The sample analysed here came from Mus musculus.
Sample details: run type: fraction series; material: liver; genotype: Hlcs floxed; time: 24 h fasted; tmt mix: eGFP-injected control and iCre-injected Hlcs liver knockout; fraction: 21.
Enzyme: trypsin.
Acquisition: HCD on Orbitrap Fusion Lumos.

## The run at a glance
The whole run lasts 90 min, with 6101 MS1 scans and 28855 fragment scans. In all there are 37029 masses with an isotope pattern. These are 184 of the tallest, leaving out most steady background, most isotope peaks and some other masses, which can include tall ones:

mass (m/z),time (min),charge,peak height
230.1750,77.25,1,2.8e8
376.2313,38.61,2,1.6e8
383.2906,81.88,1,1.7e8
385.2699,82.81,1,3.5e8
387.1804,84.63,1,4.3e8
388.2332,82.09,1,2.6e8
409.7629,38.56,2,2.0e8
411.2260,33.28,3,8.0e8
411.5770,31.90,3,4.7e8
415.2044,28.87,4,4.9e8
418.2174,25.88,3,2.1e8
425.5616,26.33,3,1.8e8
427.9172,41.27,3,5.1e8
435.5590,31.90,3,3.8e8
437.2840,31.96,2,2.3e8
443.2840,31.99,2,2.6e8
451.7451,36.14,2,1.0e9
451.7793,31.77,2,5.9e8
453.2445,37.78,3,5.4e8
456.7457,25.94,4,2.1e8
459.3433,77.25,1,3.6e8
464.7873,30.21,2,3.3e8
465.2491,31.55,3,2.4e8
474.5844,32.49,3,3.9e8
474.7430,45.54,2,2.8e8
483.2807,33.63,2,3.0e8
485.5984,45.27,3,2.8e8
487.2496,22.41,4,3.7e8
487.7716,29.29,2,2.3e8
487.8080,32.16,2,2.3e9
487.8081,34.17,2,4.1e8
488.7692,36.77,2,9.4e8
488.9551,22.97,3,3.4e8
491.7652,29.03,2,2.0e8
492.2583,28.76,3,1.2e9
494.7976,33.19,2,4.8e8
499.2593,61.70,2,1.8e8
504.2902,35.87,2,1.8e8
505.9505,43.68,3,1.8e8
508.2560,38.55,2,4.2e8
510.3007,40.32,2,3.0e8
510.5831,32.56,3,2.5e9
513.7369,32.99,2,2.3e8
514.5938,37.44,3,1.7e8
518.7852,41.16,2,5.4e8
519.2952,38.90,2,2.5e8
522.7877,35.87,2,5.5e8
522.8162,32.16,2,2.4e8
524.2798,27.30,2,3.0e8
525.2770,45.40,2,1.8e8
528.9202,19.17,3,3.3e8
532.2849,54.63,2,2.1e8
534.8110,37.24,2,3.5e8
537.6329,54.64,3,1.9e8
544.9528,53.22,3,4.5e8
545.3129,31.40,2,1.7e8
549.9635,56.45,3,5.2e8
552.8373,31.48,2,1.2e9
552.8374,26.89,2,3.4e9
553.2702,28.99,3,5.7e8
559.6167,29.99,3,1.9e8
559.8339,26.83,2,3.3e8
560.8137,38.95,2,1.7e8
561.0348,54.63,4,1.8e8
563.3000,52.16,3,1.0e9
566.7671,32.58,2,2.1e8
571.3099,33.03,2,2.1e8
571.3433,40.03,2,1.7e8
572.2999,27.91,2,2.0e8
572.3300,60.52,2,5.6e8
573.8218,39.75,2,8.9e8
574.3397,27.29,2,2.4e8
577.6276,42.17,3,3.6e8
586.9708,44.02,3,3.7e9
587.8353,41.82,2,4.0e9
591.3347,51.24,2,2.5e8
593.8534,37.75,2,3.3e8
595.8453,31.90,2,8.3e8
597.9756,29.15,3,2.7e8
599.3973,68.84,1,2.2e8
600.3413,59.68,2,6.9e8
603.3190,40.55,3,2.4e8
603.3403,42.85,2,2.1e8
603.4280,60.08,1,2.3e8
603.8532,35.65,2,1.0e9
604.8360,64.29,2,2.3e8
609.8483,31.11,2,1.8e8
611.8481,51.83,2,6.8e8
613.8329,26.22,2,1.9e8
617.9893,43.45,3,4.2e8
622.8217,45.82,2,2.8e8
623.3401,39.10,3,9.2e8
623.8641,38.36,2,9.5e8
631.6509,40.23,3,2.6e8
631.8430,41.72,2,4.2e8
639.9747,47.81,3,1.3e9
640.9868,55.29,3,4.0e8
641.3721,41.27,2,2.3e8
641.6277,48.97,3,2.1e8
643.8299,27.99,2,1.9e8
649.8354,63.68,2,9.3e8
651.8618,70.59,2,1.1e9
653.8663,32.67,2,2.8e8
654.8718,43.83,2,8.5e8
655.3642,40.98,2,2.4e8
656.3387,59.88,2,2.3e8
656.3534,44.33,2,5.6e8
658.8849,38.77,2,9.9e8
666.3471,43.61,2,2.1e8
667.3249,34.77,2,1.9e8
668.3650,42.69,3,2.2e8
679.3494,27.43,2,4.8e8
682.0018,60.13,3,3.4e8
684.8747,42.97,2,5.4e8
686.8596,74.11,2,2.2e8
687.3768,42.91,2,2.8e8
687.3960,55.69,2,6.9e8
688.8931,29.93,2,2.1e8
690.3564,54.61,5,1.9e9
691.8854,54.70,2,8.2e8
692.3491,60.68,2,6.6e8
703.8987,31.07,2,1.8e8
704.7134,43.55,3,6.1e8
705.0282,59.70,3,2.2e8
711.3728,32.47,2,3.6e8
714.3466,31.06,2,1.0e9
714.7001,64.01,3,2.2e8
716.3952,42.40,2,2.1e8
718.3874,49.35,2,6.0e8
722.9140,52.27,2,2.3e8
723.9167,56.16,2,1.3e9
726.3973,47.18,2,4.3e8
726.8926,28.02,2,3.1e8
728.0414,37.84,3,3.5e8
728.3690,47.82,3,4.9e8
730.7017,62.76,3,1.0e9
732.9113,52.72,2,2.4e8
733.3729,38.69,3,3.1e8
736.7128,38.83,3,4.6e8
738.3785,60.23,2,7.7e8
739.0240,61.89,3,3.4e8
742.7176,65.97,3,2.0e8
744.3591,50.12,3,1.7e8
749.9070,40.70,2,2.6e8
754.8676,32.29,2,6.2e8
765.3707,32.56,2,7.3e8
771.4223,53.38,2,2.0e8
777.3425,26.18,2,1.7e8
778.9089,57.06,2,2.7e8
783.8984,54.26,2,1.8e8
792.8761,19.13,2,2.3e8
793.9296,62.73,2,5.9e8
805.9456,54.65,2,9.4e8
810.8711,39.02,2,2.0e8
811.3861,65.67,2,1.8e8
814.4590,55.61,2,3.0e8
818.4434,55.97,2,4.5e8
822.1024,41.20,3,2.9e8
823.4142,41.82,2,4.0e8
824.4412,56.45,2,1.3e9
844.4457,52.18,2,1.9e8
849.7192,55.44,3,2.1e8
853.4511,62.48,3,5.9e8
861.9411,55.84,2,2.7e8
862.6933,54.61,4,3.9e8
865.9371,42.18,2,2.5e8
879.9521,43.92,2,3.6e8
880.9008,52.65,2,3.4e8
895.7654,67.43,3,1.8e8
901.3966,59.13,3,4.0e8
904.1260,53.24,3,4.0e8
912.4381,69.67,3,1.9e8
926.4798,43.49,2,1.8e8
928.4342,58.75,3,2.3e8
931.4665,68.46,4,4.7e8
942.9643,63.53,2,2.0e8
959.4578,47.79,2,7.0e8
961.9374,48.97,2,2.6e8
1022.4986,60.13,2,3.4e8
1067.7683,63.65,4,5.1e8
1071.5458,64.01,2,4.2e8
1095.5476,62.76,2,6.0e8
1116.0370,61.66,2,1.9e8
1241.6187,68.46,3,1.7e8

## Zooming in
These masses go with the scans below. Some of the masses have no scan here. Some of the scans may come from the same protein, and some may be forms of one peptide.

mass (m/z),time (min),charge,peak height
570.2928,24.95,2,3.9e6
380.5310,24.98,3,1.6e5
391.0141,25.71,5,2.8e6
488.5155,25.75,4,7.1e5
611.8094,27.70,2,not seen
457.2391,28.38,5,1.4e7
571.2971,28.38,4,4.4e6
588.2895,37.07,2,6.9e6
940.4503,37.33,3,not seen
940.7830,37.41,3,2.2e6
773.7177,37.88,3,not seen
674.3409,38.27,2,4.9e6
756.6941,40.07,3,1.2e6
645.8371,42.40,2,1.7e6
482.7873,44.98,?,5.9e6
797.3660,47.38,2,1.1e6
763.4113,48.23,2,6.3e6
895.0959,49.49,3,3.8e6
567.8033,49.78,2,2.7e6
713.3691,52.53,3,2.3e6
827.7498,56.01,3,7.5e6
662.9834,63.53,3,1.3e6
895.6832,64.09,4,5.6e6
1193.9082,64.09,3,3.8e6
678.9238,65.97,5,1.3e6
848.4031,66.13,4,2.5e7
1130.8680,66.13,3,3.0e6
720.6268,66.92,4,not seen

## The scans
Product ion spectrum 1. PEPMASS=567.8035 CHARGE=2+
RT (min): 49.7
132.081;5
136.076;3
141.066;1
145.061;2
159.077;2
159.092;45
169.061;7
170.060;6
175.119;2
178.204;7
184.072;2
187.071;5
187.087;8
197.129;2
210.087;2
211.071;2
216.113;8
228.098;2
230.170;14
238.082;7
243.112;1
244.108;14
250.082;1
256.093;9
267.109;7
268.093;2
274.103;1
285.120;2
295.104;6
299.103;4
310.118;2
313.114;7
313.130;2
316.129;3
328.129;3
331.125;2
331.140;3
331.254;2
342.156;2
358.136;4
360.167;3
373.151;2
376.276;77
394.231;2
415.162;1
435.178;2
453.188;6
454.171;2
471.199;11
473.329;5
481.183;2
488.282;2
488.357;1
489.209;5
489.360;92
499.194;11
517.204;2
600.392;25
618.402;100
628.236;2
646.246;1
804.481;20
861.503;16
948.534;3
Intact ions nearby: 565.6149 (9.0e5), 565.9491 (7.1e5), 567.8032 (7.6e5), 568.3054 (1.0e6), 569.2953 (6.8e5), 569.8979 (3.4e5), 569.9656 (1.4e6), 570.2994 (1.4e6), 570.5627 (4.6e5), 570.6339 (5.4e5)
Interpreted peaks: y1 +K[TMT6plex] 376.276; y2 +L 489.360; y3 +E 618.402; y4 +W 804.481; y5 +G 861.503; y6 +S 948.534; b2 +EG 187.071; b3 +S 274.103; b4 +G 331.125; b5 +W 517.204; b6 +E 646.246; y3-18 600.392; y4-17^2 394.231; b2-18 169.061; b3-18 256.093; b4-18 313.114; b5-18 499.194; b6-18 628.236; a2 159.077; a5 489.209; internal-GS 145.061; internal-GW-28 216.113; internal-GW 244.108; internal-SGW-18 313.130; internal-WE 316.129; internal-SGW 331.140; internal-GWE 373.151; immonium W 159.092; cleaved tag 230.170
Top hit: EGSGWELK[TMT6plex]
ID confidence: 99%
From: Thiamine-triphosphatase (Thtpa, Q8JZL3)

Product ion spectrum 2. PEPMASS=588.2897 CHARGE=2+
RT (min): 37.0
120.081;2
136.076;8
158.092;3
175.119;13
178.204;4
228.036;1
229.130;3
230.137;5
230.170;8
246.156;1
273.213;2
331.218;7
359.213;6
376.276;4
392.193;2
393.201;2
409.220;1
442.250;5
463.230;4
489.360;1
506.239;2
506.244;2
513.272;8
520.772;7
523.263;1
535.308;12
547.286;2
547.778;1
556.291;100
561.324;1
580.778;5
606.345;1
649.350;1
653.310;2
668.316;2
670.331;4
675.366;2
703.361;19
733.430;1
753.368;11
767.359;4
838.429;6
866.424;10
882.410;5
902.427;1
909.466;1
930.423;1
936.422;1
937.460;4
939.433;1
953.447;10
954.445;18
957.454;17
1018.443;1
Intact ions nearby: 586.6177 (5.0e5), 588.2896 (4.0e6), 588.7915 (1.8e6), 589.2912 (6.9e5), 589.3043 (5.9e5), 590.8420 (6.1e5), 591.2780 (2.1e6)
Interpreted peaks: y1 +R 175.119; y2 +A 246.156; y3 +Y 409.220; y4 +N 523.263; y5 +F 670.331; b1 +[TMT6plex]-E 359.213; b2 +M[Oxidation] 506.244; b3 +F 653.310; b4 +N 767.359; b5 +Y 930.423; y1-17 158.092; y2-17 229.130; y3-17 392.193; y4-17 506.239; y6-64 753.368; b2-64 442.250; b4-64 703.361; b5-64 866.424; b6-64 937.460; a1 331.218; a5 902.427; parent-64^2 556.291; immonium F 120.081; immonium Y 136.076; cleaved tag 230.170
Top hit: [TMT6plex]-EM[Oxidation]FNYAR
ID confidence: 99%
From: 26S proteasome regulatory subunit 10B (Psmc6, P62334)

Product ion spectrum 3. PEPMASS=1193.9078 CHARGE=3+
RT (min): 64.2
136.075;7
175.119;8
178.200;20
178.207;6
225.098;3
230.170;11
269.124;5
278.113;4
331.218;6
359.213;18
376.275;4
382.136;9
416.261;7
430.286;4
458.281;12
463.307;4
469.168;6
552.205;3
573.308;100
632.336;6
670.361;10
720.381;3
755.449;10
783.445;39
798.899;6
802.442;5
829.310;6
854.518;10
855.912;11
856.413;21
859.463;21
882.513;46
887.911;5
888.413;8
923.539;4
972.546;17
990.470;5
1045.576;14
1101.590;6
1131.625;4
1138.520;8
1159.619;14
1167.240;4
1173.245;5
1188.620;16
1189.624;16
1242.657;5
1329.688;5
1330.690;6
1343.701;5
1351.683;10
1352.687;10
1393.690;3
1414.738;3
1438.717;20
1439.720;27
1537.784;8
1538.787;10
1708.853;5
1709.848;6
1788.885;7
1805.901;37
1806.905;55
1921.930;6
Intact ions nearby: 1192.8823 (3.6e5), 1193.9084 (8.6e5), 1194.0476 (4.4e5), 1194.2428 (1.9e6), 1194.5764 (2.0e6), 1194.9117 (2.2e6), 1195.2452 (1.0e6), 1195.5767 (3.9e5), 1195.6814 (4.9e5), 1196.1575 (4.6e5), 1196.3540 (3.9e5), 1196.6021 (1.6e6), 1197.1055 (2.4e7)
Interpreted peaks: y1 +R 175.119; y3 +QI 416.261; y5 +SE 632.336; y7 +GL 802.442; y8 +G 859.463; y9 +I 972.546; y10 +E 1101.590; y11 +S 1188.620; y12 +Y 1351.683; y13 +S 1438.717; y14 +V 1537.784; y16 +GN 1708.853; y17 +P 1805.901; b1 +[TMT6plex]-E 359.213; b2 +V 458.281; b3 +D 573.308; b4 +P 670.361; b5 +L 783.445; b6 +V 882.513; b7 +Y 1045.576; b8 +N 1159.619; b10 +M[Oxidation]S 1393.690; b13^2 +HED 887.911; y17-17 1788.885; b9-64 1242.657; b10-64 1329.688; a1 331.218; a2 430.286; a5 755.449; a6 854.518; a8 1131.625; internal-SH 225.098; internal-PGN 269.124; internal-YN 278.113; internal-HED 382.136; internal-SHED 469.168; immonium Y 136.075; cleaved tag 230.170; b13^2 iso1 888.413; y11 iso1 1189.624; b10-64 iso1 1330.690; y12 iso1 1352.687; y13 iso1 1439.720; y14 iso1 1538.787; y16 iso1 1709.848; y17 iso1 1806.905
Top hit: [TMT6plex]-EVDPLVYNM[Oxidation]SHEDPGNVSYSEIGGLSEQIR
ID confidence: 99%
From: 26S proteasome regulatory subunit 10B (Psmc6, P62334)

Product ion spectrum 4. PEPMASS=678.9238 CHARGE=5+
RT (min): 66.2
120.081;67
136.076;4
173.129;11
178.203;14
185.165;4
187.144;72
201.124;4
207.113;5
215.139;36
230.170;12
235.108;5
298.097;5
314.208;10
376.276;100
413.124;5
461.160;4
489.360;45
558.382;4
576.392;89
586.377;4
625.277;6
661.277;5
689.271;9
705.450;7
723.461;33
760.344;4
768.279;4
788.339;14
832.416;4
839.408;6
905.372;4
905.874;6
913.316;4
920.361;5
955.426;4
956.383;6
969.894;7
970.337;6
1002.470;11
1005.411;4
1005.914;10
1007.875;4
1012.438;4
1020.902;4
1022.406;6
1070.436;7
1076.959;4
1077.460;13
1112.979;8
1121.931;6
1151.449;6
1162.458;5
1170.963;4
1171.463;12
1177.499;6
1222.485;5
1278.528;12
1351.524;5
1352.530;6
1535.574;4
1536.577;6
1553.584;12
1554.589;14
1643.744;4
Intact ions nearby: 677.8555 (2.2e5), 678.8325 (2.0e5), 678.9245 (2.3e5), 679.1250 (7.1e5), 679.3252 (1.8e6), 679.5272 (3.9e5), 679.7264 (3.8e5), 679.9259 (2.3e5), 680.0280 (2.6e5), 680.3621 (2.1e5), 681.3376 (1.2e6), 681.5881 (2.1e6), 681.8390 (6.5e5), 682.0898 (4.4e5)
Interpreted peaks: y1 +K[TMT6plex] 376.276; y2 +I 489.360; y3 +S 576.392; y4 +F 723.461; b2 +TL 215.139; b3 +V 314.208; b7 839.408; b8 +Y 1002.470; b17^2 1012.438; b18^2 +E 1076.959; y3-18 558.382; y4-18 705.450; a2 187.144; internal-SI-28 173.129; internal-SI 201.124; internal-FS-28 207.113; internal-FS 235.108; internal-C[Carbamidomethyl]H 298.097; internal-DC[Carbamidomethyl]H 413.124; internal-C[Carbamidomethyl]HY 461.160; immonium F 120.081; immonium Y 136.076; cleaved tag 230.170
Top hit: TLVLDC[Carbamidomethyl]HYPEDEIGHEDEAESDIFSIK[TMT6plex]
ID confidence: 90%
From: Complement component 1 Q subcomponent-binding protein, mitochondrial (C1qbp, O35658)

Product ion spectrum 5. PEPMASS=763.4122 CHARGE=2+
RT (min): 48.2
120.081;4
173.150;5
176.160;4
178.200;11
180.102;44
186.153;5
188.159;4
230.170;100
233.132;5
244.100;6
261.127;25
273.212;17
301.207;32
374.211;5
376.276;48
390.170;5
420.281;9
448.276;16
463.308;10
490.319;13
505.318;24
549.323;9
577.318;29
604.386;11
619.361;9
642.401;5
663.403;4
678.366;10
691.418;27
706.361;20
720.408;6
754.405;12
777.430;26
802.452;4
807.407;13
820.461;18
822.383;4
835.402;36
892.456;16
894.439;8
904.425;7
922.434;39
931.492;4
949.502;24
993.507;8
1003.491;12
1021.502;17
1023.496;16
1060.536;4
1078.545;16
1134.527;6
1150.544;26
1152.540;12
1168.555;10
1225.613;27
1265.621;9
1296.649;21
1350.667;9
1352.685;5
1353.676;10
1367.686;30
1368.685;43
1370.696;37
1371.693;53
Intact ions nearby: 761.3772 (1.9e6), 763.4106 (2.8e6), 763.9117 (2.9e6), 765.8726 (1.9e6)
Interpreted peaks: y1 +K[TMT6plex] 376.276; y2 +E 505.318; y3 +V 604.386; y4 +S 691.418; y5 +E 820.461; y6 +E 949.502; y7 +E 1078.545; y8 +F 1225.613; b1 +[TMT6plex]-A 301.207; b2 +F 448.276; b3 +E 577.318; b4 +E 706.361; b5 +E 835.402; b6 +S 922.434; b7 +V 1021.502; b8 +E 1150.544; y5-18 802.452; y6-18 931.492; y7-18 1060.536; b6-18 904.425; b7-18 1003.491; a1 273.212; a2 420.281; a3 549.323; a4 678.366; a5 807.407; a6 894.439; a7 993.507; parent-18^2 754.405; immonium F 120.081; cleaved tag 230.170
Top hit: [TMT6plex]-AFEEESVEK[TMT6plex]
ID confidence: 99%
From: Chitinase-like protein 3 (Chil3, O35744)

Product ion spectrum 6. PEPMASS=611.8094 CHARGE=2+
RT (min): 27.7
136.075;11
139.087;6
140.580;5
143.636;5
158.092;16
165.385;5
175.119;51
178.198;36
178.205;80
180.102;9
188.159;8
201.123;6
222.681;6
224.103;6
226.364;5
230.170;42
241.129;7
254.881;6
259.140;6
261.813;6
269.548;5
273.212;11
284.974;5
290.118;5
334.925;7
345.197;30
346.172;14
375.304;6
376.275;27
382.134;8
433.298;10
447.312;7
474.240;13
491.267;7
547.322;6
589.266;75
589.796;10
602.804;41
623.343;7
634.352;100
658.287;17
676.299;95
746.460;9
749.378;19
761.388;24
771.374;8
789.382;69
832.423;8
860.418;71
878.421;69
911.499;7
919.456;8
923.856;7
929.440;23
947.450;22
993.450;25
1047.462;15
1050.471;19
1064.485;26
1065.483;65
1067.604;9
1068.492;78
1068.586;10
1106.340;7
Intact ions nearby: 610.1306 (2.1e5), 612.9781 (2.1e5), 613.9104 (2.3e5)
Interpreted peaks: y1 +R 175.119; y5 547.322; y6 +S 634.352; y7 +D 749.378; y8 +E 878.421; b1 +[TMT6plex]-D 345.197; b2 +E 474.240; b3 +D 589.266; b4 +S 676.299; b5 +L 789.382; b6 +A 860.418; b7 +S 947.450; y1-17 158.092; y2-17 259.140; y3-17 346.172; b4-18 658.287; b5-18 771.374; b7-18 929.440; a5 761.388; a6 832.423; a7 919.456; parent-18^2 602.804; internal-SL 201.123; cleaved tag 230.170
Top hit: [TMT6plex]-DEDSLASTR
ID confidence: 99%
From: tRNA methyltransferase 10 homolog C (Trmt10c, Q3UFY8)

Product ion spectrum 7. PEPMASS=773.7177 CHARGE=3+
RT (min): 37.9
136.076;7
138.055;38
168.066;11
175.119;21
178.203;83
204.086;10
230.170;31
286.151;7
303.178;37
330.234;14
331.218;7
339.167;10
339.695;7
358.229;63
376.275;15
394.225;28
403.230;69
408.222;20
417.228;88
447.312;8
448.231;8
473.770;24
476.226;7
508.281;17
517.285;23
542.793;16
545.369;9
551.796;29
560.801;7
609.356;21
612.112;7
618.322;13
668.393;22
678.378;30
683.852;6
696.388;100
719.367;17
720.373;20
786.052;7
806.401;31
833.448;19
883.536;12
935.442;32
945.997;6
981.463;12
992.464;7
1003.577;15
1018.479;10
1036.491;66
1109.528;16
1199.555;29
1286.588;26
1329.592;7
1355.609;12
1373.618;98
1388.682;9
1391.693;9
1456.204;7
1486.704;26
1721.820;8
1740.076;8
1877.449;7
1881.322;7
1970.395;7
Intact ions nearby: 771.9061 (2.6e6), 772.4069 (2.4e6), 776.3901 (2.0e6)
Interpreted peaks: y1 +R 175.119; y2 +Q 303.178; y5 +SVE 618.322; y6 +T 719.367; y7 +S 806.401; y8 +E 935.442; y9 +T 1036.491; y10 +Y 1199.555; y11 +S 1286.588; y12 +S 1373.618; y13 +L 1486.704; y18^2 981.463; b1 +[TMT6plex]-Q 358.229; b4 +PPG 609.356; b5 +S 696.388; b6 +H 833.448; b6^2 417.228; b7^2 +L 473.770; b8^2 +S 517.285; b9^2 +S 560.801; y2-17 286.151; y9-18 1018.479; y12-18 1355.609; b5-18 678.378; b6-18^2 408.222; b8-18^2 508.281; b9-18^2 551.796; b11-18^2 683.852; a1 330.234; a5 668.393; internal-PPGS 339.167; internal-PPGSH 476.226; immonium Y 136.076; cleaved tag 230.170
Top hit: [TMT6plex]-QPPGSHLSSYTESTSVEQR
ID confidence: 99%
From: Uncharacterized protein KIAA1671 (Kiaa1671, Q8BRV5)

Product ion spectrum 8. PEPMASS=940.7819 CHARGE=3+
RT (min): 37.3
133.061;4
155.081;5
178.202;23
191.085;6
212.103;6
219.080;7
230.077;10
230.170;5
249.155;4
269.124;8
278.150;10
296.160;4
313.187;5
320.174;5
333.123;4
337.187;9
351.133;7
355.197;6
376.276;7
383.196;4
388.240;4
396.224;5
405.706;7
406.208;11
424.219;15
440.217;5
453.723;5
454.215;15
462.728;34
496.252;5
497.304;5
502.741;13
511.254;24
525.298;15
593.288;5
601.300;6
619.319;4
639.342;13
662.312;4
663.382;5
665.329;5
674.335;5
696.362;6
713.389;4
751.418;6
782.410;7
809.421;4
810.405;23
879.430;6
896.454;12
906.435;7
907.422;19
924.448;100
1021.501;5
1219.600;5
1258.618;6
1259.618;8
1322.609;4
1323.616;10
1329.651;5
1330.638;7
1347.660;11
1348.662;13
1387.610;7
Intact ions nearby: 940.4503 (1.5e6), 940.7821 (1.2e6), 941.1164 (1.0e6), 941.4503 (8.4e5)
Interpreted peaks: y1 +N 133.061; y3 +M[Oxidation]A 351.133; b2 +[TMT6plex]-GT 388.240; b3 +H 525.298; b4 +N 639.342; b4^2 320.174; b5 +G 696.362; b6 +N 810.405; b6^2 405.706; b7 +N 924.448; b7^2 462.728; b8 +P 1021.501; b8^2 511.254; b10 +PT 1219.600; b11 +Q 1347.660; b11^2 674.335; y3-18 333.123; b7-18 906.435; b7-17 907.422; b7-18^2 453.723; b7-17^2 454.215; b8-17^2 502.741; b10-18^2 601.300; b11-18 1329.651; b11-17 1330.638; b11-18^2 665.329; a3 497.304; a6 782.410; a7 896.454; internal-PG 155.081; internal-M[Oxidation]A-28 191.085; internal-NP 212.103; internal-M[Oxidation]A 219.080; internal-PNG 269.124; internal-PPT-18 278.150; internal-PPT 296.160; internal-PGLS 355.197; internal-QPGL 396.224; internal-PPTQ 424.219; internal-PNGLN 496.252; cleaved tag 230.170; b6^2 iso1 406.208; b11 iso1 1348.662
Top hit: [TMT6plex]-GTHNGNNPPTQPGLSPNGLNSGQM[Oxidation]AN as its M+1 isotope
ID confidence: 70%
Other possibilities: [TMT6plex]-GTHNGNNPPTQPGLSPN[Deamidated]GLNSGQM[Oxidation]AN, 15%
From: Hepatic sodium/bile acid cotransporter (Slc10a1, O08705)

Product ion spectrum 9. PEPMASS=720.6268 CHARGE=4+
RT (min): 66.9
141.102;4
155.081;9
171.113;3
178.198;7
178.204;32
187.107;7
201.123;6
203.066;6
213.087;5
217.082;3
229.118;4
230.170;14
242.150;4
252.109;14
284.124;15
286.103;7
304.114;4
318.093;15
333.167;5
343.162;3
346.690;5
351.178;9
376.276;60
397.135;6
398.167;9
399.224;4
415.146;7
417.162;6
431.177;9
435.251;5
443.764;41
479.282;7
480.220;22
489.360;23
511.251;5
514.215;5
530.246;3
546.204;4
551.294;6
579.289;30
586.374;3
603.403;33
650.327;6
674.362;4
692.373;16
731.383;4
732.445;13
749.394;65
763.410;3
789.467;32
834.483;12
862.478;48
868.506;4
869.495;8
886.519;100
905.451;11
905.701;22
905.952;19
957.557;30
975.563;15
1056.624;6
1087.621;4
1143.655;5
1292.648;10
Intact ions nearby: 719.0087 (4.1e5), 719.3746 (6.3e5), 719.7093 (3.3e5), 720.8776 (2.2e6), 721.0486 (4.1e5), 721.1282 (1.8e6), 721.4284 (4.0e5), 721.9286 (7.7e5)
Interpreted peaks: y1 +K[TMT6plex] 376.276; y2 +L 489.360; y3 +N 603.403; y4 +E 732.445; y5 +G 789.467; y6 +P 886.519; y6^2 443.764; y7 +A 957.557; y7^2 479.282; y8 +V 1056.624; y9 +S 1143.655; b2 +HN 252.109; b3 +V 351.178; b4 +E 480.220; b5 +V 579.289; b6 +L 692.373; b6^2 346.690; b7 +G 749.394; b8 +I 862.478; b9 +L 975.563; b12 +SDD 1292.648; y3-17 586.374; y6-18 868.506; y6-17 869.495; y6-17^2 435.251; b3-18 333.167; b6-18 674.362; b7-18 731.383; a5 551.294; a8 834.483; internal-PG 155.081; internal-LG 171.113; internal-SV 187.107; internal-LS 201.123; internal-SD 203.066; internal-TD 217.082; internal-VE 229.118; internal-PGE 284.124; internal-TDS-18 286.103; internal-TDS 304.114; internal-SDD 318.093; internal-NVE 343.162; internal-PGEN 398.167; internal-EVLG 399.224; internal-SDDV 417.162; internal-LSDD 431.177; internal-PGENL 511.251; cleaved tag 230.170
Top hit: HNVEVLGILSDDVETDSVAPGENLK[TMT6plex]
ID confidence: 99%
From: Eukaryotic peptide chain release factor GTP-binding subunit ERF3A (Gspt1, Q8R050)

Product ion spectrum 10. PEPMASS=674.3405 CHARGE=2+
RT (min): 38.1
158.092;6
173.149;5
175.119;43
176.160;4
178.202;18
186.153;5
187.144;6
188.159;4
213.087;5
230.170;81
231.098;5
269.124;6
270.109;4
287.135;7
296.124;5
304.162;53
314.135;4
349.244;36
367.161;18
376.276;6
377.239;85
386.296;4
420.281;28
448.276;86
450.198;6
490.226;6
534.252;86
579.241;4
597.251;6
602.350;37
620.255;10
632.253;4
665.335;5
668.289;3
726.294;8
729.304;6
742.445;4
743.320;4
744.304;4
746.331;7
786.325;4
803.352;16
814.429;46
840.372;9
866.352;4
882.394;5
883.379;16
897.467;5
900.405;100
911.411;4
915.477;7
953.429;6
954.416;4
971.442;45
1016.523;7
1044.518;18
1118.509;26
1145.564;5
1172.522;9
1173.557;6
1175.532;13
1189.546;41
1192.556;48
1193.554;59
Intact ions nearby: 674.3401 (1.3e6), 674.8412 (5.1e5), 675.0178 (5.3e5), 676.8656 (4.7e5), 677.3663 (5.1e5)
Interpreted peaks: y1 +R 175.119; y2 +E 304.162; y4 +TE 534.252; y6 +PD 746.331; y7 +G 803.352; y8 +P 900.405; y9 +A 971.442; b1 +[TMT6plex]-F 377.239; b2 +A 448.276; b4 +PG 602.350; b6 +PD 814.429; b7 +T 915.477; b8 +E 1044.518; b9 +E 1173.557; y1-17 158.092; y2-17 287.135; y5-17 632.253; y6-17 729.304; y7-17 786.325; y8-18 882.394; y8-17 883.379; y9-18 953.429; y9-17 954.416; b7-18 897.467; a1 349.244; a2 420.281; a8 1016.523; a9 1145.564; parent-18^2 665.335; internal-PD 213.087; internal-TE 231.098; internal-GPD 270.109; internal-PDT-18 296.124; internal-PDT 314.135; internal-PGPD 367.161; internal-PGPDTE 597.251; cleaved tag 230.170
Top hit: [TMT6plex]-FAPGPDTEER
ID confidence: 99%
From: Thiamine-triphosphatase (Thtpa, Q8JZL3)

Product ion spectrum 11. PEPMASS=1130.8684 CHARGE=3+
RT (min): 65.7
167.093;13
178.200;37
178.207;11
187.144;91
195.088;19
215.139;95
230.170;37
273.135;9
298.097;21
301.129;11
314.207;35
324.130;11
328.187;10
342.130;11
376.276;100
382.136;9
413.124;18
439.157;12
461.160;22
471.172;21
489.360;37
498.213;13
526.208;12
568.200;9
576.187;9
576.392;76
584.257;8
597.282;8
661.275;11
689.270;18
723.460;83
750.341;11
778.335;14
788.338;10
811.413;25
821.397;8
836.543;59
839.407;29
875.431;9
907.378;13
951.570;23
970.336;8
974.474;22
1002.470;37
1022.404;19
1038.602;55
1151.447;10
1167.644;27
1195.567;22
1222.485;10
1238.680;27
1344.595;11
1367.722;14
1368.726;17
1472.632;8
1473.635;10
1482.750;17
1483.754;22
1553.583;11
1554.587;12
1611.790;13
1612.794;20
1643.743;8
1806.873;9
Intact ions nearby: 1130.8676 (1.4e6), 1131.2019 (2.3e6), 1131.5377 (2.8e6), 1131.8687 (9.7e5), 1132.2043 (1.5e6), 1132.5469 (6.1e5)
Same neutral mass as scan 4, at another charge and at about the same time. The peaks in common include scan 4's b2, b3, b7, b8, y1, y2, y3 and y4.
Interpreted peaks: y1 +K[TMT6plex] 376.276; y2 +I 489.360; y3 +S 576.392; y4 +F 723.460; y5 +I 836.543; y6 +D 951.570; y7 +S 1038.602; y8 +E 1167.644; y9 +A 1238.680; y10 +E 1367.722; y11 +D 1482.750; y12 +E 1611.790; b2 +TL 215.139; b3 +V 314.207; b7 839.407; b8 +Y 1002.470; b12 1472.632; b7-18 821.397; a2 187.144; a7 811.413; a8 974.474; internal-GH-28 167.093; internal-GH 195.088; internal-HY-28 273.135; internal-C[Carbamidomethyl]H 298.097; internal-HY 301.129; internal-GHE 324.130; internal-VLD 328.187; internal-PED 342.130; internal-HED 382.136; internal-DC[Carbamidomethyl]H 413.124; internal-GHED 439.157; internal-C[Carbamidomethyl]HY 461.160; internal-PEDE 471.172; internal-LDC[Carbamidomethyl]H 526.208; internal-DC[Carbamidomethyl]HY 576.187; internal-PEDEI 584.257; cleaved tag 230.170; y10 iso1 1368.726; b12 iso1 1473.635; y11 iso1 1483.754; y12 iso1 1612.794
Top hit: TLVLDC[Carbamidomethyl]HYPEDEIGHEDEAESDIFSIK[TMT6plex]
ID confidence: 99%
From: Complement component 1 Q subcomponent-binding protein, mitochondrial (C1qbp, O35658)

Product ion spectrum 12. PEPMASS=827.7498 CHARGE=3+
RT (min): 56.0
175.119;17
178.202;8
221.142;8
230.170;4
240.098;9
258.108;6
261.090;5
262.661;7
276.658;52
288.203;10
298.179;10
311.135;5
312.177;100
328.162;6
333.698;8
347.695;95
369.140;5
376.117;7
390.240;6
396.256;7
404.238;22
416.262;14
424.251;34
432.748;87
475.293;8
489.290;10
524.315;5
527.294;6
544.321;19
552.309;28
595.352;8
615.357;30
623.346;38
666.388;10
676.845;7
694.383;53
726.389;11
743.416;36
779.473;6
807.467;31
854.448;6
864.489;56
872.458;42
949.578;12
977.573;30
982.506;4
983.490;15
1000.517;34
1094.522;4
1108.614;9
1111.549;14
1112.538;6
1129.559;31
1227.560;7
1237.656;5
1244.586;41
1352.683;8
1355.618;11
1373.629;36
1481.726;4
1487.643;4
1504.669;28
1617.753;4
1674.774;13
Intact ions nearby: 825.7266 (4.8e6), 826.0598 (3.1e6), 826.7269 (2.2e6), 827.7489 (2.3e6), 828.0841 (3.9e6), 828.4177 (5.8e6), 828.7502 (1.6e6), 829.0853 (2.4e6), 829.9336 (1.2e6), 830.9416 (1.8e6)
Interpreted peaks: y1 +R 175.119; y2 +L 288.203; y3 +Q 416.262; y4 +Q 544.321; y5 +A 615.357; y6 +Q 743.416; y7 +E 872.458; y8 +Q 1000.517; y9 +E 1129.559; y10 +D 1244.586; y11 +E 1373.629; y12 +M 1504.669; y13 +L 1617.753; y14 +G 1674.774; b2 +[TMT6plex]-GH 424.251; b3 +Q 552.309; b3^2 276.658; b4 +A 623.346; b4^2 312.177; b5 +A 694.383; b5^2 347.695; b6 +L 807.467; b6^2 404.238; b7 +G 864.489; b7^2 432.748; b8 +L 977.573; b8^2 489.290; b9 +M 1108.614; b10 +E 1237.656; b11 +D 1352.683; b11^2 676.845; b12 +E 1481.726; y4-17 527.294; y6-17 726.389; y7-18 854.448; y8-18 982.506; y8-17 983.490; y9-18 1111.549; y9-17 1112.538; y10-17 1227.560; y11-18 1355.618; y12-17 1487.643; a2 396.256; a3 524.315; a4 595.352; a5 666.388; a6 779.473; a8 949.578; internal-EQ-18 240.098; internal-EQ 258.108; internal-ME 261.090; internal-QAQ 328.162; internal-MED 376.117; cleaved tag 230.170
Top hit: [TMT6plex]-GHQAALGLMEDEQEQAQQLR
ID confidence: 99%
From: Secernin-2 (Scrn2, Q8VCA8)

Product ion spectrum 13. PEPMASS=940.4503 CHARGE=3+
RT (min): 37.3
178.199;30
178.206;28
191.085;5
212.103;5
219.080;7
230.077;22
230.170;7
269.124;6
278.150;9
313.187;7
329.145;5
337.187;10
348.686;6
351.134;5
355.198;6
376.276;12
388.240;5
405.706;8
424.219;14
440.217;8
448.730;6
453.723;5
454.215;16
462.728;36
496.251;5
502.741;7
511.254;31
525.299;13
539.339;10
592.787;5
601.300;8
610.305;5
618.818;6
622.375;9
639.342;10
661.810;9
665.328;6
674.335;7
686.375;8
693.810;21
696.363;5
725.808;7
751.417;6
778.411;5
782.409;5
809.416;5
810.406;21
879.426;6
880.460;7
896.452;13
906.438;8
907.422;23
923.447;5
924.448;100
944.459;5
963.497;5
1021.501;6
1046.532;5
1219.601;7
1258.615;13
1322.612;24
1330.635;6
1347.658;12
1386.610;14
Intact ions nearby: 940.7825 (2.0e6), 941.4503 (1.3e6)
Interpreted peaks: y3 +M[Oxidation]AN 351.134; b2 +[TMT6plex]-GT 388.240; b3 +H 525.299; b4 +N 639.342; b5 +G 696.363; b5^2 348.686; b6 +N 810.406; b6^2 405.706; b7 +N 924.448; b7^2 462.728; b8 +P 1021.501; b8^2 511.254; b10 +PT 1219.601; b10^2 610.305; b11 +Q 1347.658; b11^2 674.335; b7-18 906.438; b7-17 907.422; b7-18^2 453.723; b7-17^2 454.215; b8-17^2 502.741; b10-18^2 601.300; b11-17 1330.635; b11-18^2 665.328; a6 782.409; a7 896.452; internal-M[Oxidation]A-28 191.085; internal-NP 212.103; internal-M[Oxidation]A 219.080; internal-PNG 269.124; internal-PGLS 355.198; internal-PPTQ 424.219; internal-PNGLN 496.251; cleaved tag 230.170
Top hit: [TMT6plex]-GTHNGNNPPTQPGLSPNGLNSGQM[Oxidation]AN
ID confidence: 90%
From: Hepatic sodium/bile acid cotransporter (Slc10a1, O08705)

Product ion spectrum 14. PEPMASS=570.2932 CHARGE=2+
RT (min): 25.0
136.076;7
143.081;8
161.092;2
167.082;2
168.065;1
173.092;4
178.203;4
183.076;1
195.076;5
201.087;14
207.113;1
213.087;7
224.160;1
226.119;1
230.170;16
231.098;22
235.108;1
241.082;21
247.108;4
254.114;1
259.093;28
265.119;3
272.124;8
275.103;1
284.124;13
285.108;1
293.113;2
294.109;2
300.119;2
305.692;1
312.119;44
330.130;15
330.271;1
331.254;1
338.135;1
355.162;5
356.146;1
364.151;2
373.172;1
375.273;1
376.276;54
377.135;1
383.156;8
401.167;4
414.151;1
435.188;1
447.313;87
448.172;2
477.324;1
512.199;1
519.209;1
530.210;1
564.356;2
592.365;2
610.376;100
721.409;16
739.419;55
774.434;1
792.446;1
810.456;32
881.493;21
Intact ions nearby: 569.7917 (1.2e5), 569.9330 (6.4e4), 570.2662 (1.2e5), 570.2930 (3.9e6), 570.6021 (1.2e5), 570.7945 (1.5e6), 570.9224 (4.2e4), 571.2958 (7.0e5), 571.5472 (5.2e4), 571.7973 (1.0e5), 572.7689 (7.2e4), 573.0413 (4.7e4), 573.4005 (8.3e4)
Interpreted peaks: y1 +K[TMT6plex] 376.276; y2 +A 447.313; y3 +Y 610.376; y4 +E 739.419; y5 +A 810.456; y6 +A 881.493; b2 +EE 259.093; b3 +A 330.130; b4 +A 401.167; b5 +E 530.210; y3-18 592.365; y4-18 721.409; y5-18 792.446; b2-18 241.082; b3-18 312.119; b4-18 383.156; b5-18 512.199; a2 231.098; a4 373.172; internal-AA 143.081; internal-EA-28 173.092; internal-EA-18 183.076; internal-EA 201.087; internal-YA-28 207.113; internal-YA 235.108; internal-EAA-18 254.114; internal-EY-28 265.119; internal-EAA 272.124; internal-EY-18 275.103; internal-EY 293.113; internal-AEY 364.151; internal-AAEY 435.188; immonium Y 136.076; cleaved tag 230.170
Top hit: EEAAEYAK[TMT6plex]
ID confidence: 99%
From: Small ribosomal subunit protein eS6 (Rps6, P62754)

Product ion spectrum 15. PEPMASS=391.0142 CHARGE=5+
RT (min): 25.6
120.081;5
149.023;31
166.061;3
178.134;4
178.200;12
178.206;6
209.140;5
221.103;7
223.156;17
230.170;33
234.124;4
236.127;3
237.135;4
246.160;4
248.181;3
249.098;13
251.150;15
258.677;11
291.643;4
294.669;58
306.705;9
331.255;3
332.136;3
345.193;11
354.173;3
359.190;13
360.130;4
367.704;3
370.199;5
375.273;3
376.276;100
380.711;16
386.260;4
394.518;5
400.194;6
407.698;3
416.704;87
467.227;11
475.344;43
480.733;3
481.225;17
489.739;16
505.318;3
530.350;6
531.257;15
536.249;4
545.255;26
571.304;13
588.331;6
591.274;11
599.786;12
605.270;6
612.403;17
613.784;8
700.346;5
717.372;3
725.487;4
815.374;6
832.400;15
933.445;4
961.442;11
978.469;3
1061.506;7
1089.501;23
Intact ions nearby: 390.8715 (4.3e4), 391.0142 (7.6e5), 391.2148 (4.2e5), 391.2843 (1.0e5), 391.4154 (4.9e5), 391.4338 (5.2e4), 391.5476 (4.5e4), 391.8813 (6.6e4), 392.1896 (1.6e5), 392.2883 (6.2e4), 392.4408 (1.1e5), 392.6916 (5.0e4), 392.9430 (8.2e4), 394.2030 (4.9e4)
Interpreted peaks: y1 +K[TMT6plex] 376.276; y2 +V 475.344; y3 +H 612.403; y3^2 306.705; y4 +L 725.487; b3 +[TMT6plex]-RSD 588.331; b3^2 294.669; b4 +E 717.372; b4^2 359.190; b5 +D 832.400; b5^2 416.704; b6 +E 961.442; b6^2 481.225; b7 +Q 1089.501; b7^2 545.255; b8^2 +H 613.784; b3-17 571.304; b4-17 700.346; b5-17 815.374; b5-18^2 407.698; b7-18^2 536.249; b8-17^2 605.270; a6 933.445; a7 1061.506; internal-HV-28 209.140; internal-HL-28 223.156; internal-HV 237.135; internal-HL 251.150; cleaved tag 230.170
Top hit: [TMT6plex]-RSDEDEQHLHVK[TMT6plex]
ID confidence: 99%
From: Mannan-binding lectin serine protease 1 (Masp1, P98064)

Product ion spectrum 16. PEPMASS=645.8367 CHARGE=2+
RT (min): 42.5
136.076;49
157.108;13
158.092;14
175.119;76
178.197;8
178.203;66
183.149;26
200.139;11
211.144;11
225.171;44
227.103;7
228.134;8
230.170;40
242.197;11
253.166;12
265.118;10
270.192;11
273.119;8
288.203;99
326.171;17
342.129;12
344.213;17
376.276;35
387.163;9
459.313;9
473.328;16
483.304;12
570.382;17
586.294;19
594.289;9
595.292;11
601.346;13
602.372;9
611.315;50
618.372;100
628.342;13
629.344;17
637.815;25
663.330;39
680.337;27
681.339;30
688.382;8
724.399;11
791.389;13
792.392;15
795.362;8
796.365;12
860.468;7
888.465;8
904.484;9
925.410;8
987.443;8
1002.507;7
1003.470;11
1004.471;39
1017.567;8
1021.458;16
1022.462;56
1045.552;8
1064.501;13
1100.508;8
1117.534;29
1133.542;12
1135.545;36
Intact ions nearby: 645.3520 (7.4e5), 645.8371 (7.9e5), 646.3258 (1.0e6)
Interpreted peaks: y1 +R 175.119; y2 +I 288.203; y5 +QPD 628.342; b1 +[TMT6plex]-N 344.213; b4 +FGD 663.330; b5 +Q 791.389; b7 +PD 1003.470; y1-18 157.108; y1-17 158.092; y2-18 270.192; y5-17 611.315; internal-PDI 326.171; cleaved tag 230.170
Top hit: [TMT6plex]-NFGDQPDIR
ID confidence: 80%
From: Splicing factor 3B subunit 3 (Sf3b3, Q921M3), if the peptide is right

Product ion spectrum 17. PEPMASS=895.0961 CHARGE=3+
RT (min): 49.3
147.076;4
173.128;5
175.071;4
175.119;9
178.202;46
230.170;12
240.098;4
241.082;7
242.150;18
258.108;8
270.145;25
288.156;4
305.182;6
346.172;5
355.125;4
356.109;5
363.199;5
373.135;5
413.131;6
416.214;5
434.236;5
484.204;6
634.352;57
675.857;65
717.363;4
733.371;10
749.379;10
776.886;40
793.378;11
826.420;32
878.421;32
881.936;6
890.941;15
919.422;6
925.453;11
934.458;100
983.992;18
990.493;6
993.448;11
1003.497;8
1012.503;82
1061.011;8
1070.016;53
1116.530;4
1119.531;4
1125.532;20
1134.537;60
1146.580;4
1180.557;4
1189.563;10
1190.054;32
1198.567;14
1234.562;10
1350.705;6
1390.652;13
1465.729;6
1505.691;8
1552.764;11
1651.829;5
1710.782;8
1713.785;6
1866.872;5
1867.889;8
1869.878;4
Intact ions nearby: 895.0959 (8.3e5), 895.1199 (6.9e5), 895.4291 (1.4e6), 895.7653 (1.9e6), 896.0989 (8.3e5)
Against scan 6, the neutral mass is about 1460.66 Da heavier. Shared peaks include scan 6's y1, y6, y7 and y8.
Interpreted peaks: y1 +R 175.119; y3 +ST 363.199; y4 +A 434.236; y6 +SL 634.352; y7 +D 749.379; y8 +E 878.421; y9 +D 993.448; y10 +K[TMT6plex] 1350.705; y10^2 675.857; y11 +D 1465.729; y11^2 733.371; y12 +S 1552.764; y12^2 776.886; y13 +V 1651.829; y13^2 826.420; y14^2 +E 890.941; y15^2 +S 934.458; y16^2 +V 983.992; y17^2 +G 1012.503; y18^2 +D 1070.016; y19^2 +E 1134.537; y20^2 +Q 1198.567; b2 +SS 175.071; b3 +I 288.156; b4 +Q 416.214; b19^2 1125.532; y3-17 346.172; y14-18^2 881.936; y15-18^2 925.453; y17-18^2 1003.497; y18-18^2 1061.011; y20-18^2 1189.563; y20-17^2 1190.054; b3-18 270.145; b19-18^2 1116.530; a2 147.076; internal-QE-18 240.098; internal-IQ 242.150; internal-QE 258.108; internal-QED-18 355.125; internal-QED 373.135; internal-DK[TMT6plex]DE 717.363; cleaved tag 230.170
Top hit: SSIQEDGVSEVSDK[TMT6plex]DEDSLASTR
ID confidence: 99%
From: tRNA methyltransferase 10 homolog C (Trmt10c, Q3UFY8)

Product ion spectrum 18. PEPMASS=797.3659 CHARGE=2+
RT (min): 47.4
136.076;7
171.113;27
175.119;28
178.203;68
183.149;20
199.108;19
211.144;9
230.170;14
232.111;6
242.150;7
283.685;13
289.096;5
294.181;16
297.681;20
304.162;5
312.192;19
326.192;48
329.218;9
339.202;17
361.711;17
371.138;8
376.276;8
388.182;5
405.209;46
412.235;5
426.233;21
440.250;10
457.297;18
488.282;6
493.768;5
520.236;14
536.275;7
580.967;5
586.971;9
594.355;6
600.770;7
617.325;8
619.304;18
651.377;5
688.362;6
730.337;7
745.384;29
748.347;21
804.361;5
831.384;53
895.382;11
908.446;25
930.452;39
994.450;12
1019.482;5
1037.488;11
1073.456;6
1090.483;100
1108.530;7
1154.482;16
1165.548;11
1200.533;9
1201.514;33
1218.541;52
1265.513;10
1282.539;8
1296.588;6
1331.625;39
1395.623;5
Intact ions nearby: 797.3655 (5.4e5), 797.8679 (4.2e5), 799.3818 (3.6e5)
Interpreted peaks: y1 +R 175.119; y2 +E 304.162; y3 +T 405.209; y4 +D 520.236; y5 +V 619.304; y6 +E 748.347; y7 +M[Oxidation] 895.382; y8 +V 994.450; y9 +C[Carbamidomethyl] 1154.482; y10 +Q 1282.539; y11 +L 1395.623; b2 +TP 199.108; b3 +L 312.192; b4 +Q 440.250; y3-17 388.182; y6-18 730.337; y7-64 831.384; y8-64 930.452; y9-64 1090.483; y10-64 1218.541; y10-17 1265.513; y11-64 1331.625; b3-18 294.181; a2 171.113; internal-PLQ 339.202
Top hit: TPLQC[Carbamidomethyl]VM[Oxidation]EVDTER
ID confidence: 99%
From: ATP-binding cassette sub-family F member 2 (Abcf2, Q99LE6)

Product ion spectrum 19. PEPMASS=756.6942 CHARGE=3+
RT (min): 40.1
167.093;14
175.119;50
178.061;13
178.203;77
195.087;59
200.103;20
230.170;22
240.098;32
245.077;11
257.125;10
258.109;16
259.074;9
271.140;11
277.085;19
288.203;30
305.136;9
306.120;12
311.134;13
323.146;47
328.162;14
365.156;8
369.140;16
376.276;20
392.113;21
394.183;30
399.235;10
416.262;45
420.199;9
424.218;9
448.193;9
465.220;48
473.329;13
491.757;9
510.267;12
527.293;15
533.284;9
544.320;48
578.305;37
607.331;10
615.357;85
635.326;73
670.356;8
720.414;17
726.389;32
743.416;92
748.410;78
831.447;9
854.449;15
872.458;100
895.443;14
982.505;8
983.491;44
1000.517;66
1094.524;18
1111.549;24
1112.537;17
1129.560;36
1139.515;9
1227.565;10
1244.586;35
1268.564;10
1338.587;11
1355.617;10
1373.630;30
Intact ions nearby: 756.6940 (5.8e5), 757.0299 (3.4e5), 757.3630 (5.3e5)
Relative to scan 12, the neutral mass is about 213.17 Da lighter. Shared peaks include that scan's y4, y5, y6, y7, y8, y9, y10 and y11. Moved by the same mass: scan 12's b9 to 895.443, b11 to 1139.515, b12 to 1268.564.
Interpreted peaks: y1 +R 175.119; y2 +L 288.203; y3 +Q 416.262; y4 +Q 544.320; y5 +A 615.357; y6 +Q 743.416; y7 +E 872.458; y8 +Q 1000.517; y9 +E 1129.560; y10 +D 1244.586; y11 +E 1373.630; b2 +GH 195.087; b3 +Q 323.146; b4 +A 394.183; b5 +A 465.220; b6 +L 578.305; b7 +G 635.326; b8 +L 748.410; b9 +M[Oxidation] 895.443; b11 +ED 1139.515; b12 +E 1268.564; y3-17 399.235; y4-17 527.293; y6-17 726.389; y7-18 854.449; y8-18 982.505; y8-17 983.491; y8-18^2 491.757; y9-18 1111.549; y9-17 1112.537; y10-17 1227.565; y11-18 1355.617; b3-18 305.136; b3-17 306.120; b5-17 448.193; b9-64 831.447; a2 167.093; a7 607.331; a8 720.414; internal-QA 200.103; internal-EQ-18 240.098; internal-ED 245.077; internal-QQ 257.125; internal-EQ 258.109; internal-M[Oxidation]E-18 259.074; internal-QAA 271.140; internal-M[Oxidation]E 277.085; internal-QAQ 328.162; internal-M[Oxidation]ED 392.113
Top hit: GHQAALGLM[Oxidation]EDEQEQAQQLR
ID confidence: 99%
From: Secernin-2 (Scrn2, Q8VCA8)

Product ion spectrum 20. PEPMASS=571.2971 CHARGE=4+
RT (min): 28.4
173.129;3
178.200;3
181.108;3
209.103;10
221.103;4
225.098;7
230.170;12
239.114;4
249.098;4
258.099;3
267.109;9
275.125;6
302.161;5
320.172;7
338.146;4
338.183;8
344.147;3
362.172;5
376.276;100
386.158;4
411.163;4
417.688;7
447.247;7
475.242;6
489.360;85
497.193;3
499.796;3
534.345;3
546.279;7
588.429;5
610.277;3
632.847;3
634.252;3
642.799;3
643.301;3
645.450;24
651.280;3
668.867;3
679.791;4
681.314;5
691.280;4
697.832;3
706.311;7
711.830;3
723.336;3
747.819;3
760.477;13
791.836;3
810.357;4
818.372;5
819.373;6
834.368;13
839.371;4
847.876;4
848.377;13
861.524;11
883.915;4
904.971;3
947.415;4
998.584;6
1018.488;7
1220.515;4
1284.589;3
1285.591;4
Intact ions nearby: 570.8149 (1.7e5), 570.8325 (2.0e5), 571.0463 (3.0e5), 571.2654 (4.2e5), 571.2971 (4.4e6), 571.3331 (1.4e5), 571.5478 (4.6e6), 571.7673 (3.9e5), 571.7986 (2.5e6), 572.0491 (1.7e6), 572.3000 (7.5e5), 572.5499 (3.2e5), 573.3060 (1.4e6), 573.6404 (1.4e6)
Interpreted peaks: y1 +K[TMT6plex] 376.276; y2 +I 489.360; y3 +V 588.429; y4 +G 645.450; y5 +D 760.477; y6 +T 861.524; y7 +H 998.584; y7^2 499.796; y9^2 +HE 632.847; b3 +LSH 338.183; b4 +H 475.242; b5 +A 546.279; b6 +C[Carbamidomethyl] 706.311; b7 +Q 834.368; b7^2 417.688; b9 +IA 1018.488; b11 +HE 1284.589; b11^2 642.799; b14^2 +HTD 819.373; b15^2 +G 847.876; b3-18 320.172; b14-18^2 810.357; b15-17^2 839.371; a2 173.129; a4 447.247; internal-HA-28 181.108; internal-HA 209.103; internal-HT-18 221.103; internal-SH 225.098; internal-HT 239.114; internal-HE-18 249.098; internal-HE 267.109; internal-HH 275.125; internal-AHE 338.146; internal-HTDG 411.163; internal-HAC[Carbamidomethyl]Q 497.193; cleaved tag 230.170; b11^2 iso1 643.301; b11 iso1 1285.591
Top hit: LSHHAC[Carbamidomethyl]QIAHEHTDGVIK[TMT6plex]
ID confidence: 99%
From: Cytochrome P450 4A14 (Cyp4a14, O35728)

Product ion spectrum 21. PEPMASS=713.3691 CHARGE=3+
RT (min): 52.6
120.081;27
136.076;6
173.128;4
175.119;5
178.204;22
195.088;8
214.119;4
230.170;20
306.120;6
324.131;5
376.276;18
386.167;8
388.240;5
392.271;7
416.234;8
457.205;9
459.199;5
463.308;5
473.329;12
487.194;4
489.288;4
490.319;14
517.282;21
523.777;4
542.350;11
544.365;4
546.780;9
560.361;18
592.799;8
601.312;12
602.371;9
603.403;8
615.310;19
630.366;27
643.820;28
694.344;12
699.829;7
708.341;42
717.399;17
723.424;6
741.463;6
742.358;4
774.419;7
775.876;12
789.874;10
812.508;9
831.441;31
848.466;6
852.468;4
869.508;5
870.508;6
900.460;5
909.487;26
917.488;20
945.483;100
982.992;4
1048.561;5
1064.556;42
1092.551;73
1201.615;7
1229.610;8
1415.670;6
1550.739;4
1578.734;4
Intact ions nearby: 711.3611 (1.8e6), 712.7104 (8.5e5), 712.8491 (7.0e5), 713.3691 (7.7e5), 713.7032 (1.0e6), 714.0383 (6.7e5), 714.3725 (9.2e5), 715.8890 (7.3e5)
Interpreted peaks: y1 +K[TMT6plex] 376.276; y3 +P[Oxidation]A 560.361; y4 +Y 723.424; y5 +E 852.468; y6 +G 909.487; y7^2 +H 523.777; b2 +[TMT6plex]-GE 416.234; b3 +T 517.282; b4 +I 630.366; b5 +S 717.399; b6 +G 774.419; b7 +G 831.441; b8 +N 945.483; b9 +F 1092.551; b10 +H 1229.610; b10^2 615.310; b11^2 +G 643.820; b12 +E 1415.670; b12^2 708.341; b13 +Y 1578.734; b13^2 789.874; y3-18 542.350; b12-17^2 699.829; a2 388.240; a3 489.288; a4 602.371; a8 917.488; a9 1064.556; a10 1201.615; a13 1550.739; internal-HG 195.088; internal-HGE-18 306.120; internal-HGE 324.131; internal-HGEY 487.194; immonium F 120.081; immonium Y 136.076; cleaved tag 230.170
Top hit: [TMT6plex]-GETISGGNFHGEYP[Oxidation]AK[TMT6plex]
ID confidence: 55%
From: Histidine ammonia-lyase (Hal, P35492), if the peptide is right

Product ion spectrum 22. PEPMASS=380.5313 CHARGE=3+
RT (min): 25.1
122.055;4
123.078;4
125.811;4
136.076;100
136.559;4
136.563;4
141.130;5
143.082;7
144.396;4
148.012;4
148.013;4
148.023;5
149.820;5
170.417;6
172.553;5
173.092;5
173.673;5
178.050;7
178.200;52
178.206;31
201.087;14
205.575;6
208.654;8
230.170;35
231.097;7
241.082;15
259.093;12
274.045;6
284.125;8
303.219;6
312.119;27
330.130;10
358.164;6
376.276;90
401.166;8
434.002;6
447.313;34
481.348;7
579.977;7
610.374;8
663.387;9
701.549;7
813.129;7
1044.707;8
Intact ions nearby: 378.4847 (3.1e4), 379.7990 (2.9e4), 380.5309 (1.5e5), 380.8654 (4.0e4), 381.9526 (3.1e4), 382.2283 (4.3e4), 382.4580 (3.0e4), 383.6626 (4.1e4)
Same neutral mass as scan 14, at another charge and at about the same time. Shared peaks include scan 14's b2, b3, b4, y1, y2 and y3.
Interpreted peaks: y1 +K[TMT6plex] 376.276; y2 +A 447.313; y3 +Y 610.374; b2 +EE 259.093; b3 +A 330.130; b4 +A 401.166; b2-18 241.082; b3-18 312.119; a2 231.097; internal-AA 143.082; internal-EA-28 173.092; internal-EA 201.087; immonium Y 136.076; cleaved tag 230.170
Top hit: EEAAEYAK[TMT6plex]
ID confidence: 99%
From: Small ribosomal subunit protein eS6 (Rps6, P62754)

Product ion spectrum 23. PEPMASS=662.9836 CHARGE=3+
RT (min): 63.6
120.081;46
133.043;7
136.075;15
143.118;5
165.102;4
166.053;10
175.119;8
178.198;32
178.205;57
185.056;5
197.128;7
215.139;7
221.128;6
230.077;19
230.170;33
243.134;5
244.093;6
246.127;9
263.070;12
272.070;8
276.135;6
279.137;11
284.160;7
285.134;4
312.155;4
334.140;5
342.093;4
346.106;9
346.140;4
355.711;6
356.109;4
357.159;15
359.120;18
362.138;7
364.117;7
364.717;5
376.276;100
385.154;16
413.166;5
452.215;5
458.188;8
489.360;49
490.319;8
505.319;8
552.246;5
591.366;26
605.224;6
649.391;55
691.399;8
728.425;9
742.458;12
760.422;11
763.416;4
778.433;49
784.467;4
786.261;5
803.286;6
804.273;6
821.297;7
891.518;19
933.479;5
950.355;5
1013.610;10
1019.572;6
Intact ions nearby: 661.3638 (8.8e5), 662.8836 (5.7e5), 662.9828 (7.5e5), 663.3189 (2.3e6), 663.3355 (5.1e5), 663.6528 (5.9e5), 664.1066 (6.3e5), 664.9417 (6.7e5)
Interpreted peaks: y1 +K[TMT6plex] 376.276; y2 +L 489.360; y3 +C[Carbamidomethyl] 649.391; y4 +E 778.433; y5 +I 891.518; y6 +Q 1019.572; b2 +DN 230.077; b3 +E 359.120; b4 +V 458.188; b5 +M[Oxidation] 605.224; b7 +DT 821.297; y4-18 760.422; b3-17 342.093; b7-18 803.286; b7-17 804.273; b8-18 950.355; internal-IE-28 215.139; internal-IE 243.134; internal-NE 244.093; internal-M[Oxidation]D 263.070; internal-FQ 276.135; internal-M[Oxidation]DT-18 346.106; internal-VM[Oxidation]D 362.138; internal-M[Oxidation]DT 364.117; immonium F 120.081; immonium C(cam) 133.043; cleaved tag 230.170
Top hit: DNEVM[Oxidation]DTFQIEC[Carbamidomethyl]LK[TMT6plex]
ID confidence: 99%
From: Mannan-binding lectin serine protease 1 (Masp1, P98064)

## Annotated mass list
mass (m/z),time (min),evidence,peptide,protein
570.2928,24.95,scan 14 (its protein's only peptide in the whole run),EEAAEYAK[TMT6plex],Rps6 (rests on one peptide)
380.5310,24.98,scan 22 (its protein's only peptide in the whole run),EEAAEYAK[TMT6plex],Rps6 (rests on one peptide)
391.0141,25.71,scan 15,[TMT6plex]-RSDEDEQHLHVK[TMT6plex],Masp1
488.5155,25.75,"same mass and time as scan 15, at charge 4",[TMT6plex]-RSDEDEQHLHVK[TMT6plex],Masp1
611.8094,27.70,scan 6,[TMT6plex]-DEDSLASTR,Trmt10c
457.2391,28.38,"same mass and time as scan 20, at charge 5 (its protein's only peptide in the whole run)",LSHHAC[Carbamidomethyl]QIAHEHTDGVIK[TMT6plex],Cyp4a14 (rests on one peptide)
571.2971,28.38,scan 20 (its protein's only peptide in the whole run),LSHHAC[Carbamidomethyl]QIAHEHTDGVIK[TMT6plex],Cyp4a14 (rests on one peptide)
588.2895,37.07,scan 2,[TMT6plex]-EM[Oxidation]FNYAR,Psmc6
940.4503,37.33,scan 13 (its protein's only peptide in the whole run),[TMT6plex]-GTHNGNNPPTQPGLSPNGLNSGQM[Oxidation]AN,Slc10a1 (rests on one peptide)
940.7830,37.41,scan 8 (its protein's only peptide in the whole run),[TMT6plex]-GTHNGNNPPTQPGLSPNGLNSGQM[Oxidation]AN as its M+1 isotope (uncertain),Slc10a1 (rests on one peptide)
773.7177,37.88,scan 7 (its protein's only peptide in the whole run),[TMT6plex]-QPPGSHLSSYTESTSVEQR,Kiaa1671 (rests on one peptide)
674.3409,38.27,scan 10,[TMT6plex]-FAPGPDTEER,Thtpa
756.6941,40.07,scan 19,GHQAALGLM[Oxidation]EDEQEQAQQLR,Scrn2
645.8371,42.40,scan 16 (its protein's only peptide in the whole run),[TMT6plex]-NFGDQPDIR (uncertain),"Sf3b3, if the peptide is right (rests on one peptide)"
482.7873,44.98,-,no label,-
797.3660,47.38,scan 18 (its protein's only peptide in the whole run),TPLQC[Carbamidomethyl]VM[Oxidation]EVDTER,Abcf2 (rests on one peptide)
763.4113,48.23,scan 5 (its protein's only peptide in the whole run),[TMT6plex]-AFEEESVEK[TMT6plex],Chil3 (rests on one peptide)
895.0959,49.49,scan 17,SSIQEDGVSEVSDK[TMT6plex]DEDSLASTR,Trmt10c
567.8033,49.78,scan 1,EGSGWELK[TMT6plex],Thtpa
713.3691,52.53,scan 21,[TMT6plex]-GETISGGNFHGEYP[Oxidation]AK[TMT6plex] (uncertain),"Hal, if the peptide is right"
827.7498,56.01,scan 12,[TMT6plex]-GHQAALGLMEDEQEQAQQLR,Scrn2
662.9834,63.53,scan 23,DNEVM[Oxidation]DTFQIEC[Carbamidomethyl]LK[TMT6plex],Masp1
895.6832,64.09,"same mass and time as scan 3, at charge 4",[TMT6plex]-EVDPLVYNM[Oxidation]SHEDPGNVSYSEIGGLSEQIR,Psmc6
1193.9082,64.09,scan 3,[TMT6plex]-EVDPLVYNM[Oxidation]SHEDPGNVSYSEIGGLSEQIR,Psmc6
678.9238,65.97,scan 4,TLVLDC[Carbamidomethyl]HYPEDEIGHEDEAESDIFSIK[TMT6plex],C1qbp
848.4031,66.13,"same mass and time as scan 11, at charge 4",TLVLDC[Carbamidomethyl]HYPEDEIGHEDEAESDIFSIK[TMT6plex],C1qbp
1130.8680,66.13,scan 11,TLVLDC[Carbamidomethyl]HYPEDEIGHEDEAESDIFSIK[TMT6plex],C1qbp
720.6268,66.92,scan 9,HNVEVLGILSDDVETDSVAPGENLK[TMT6plex],Gspt1

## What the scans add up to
- Scans 1 and 10: 2 peptides of Thiamine-triphosphatase (Thtpa, Q8JZL3). These scans cover residues 12-21 and 58-65 of its 224 residues.
- Scans 2 and 3: 2 peptides of 26S proteasome regulatory subunit 10B (Psmc6, P62334). These scans cover residues 114-143 and 217-223 of its 389 residues.
- Scans 6 and 17: 2 peptides of tRNA methyltransferase 10 homolog C (Trmt10c, Q3UFY8). These scans cover residues 68-90 of its 414 residues.
- Scans 15 and 23: 2 peptides of Mannan-binding lectin serine protease 1 (Masp1, P98064). These scans cover residues 343-356 and 530-541 of its 704 residues.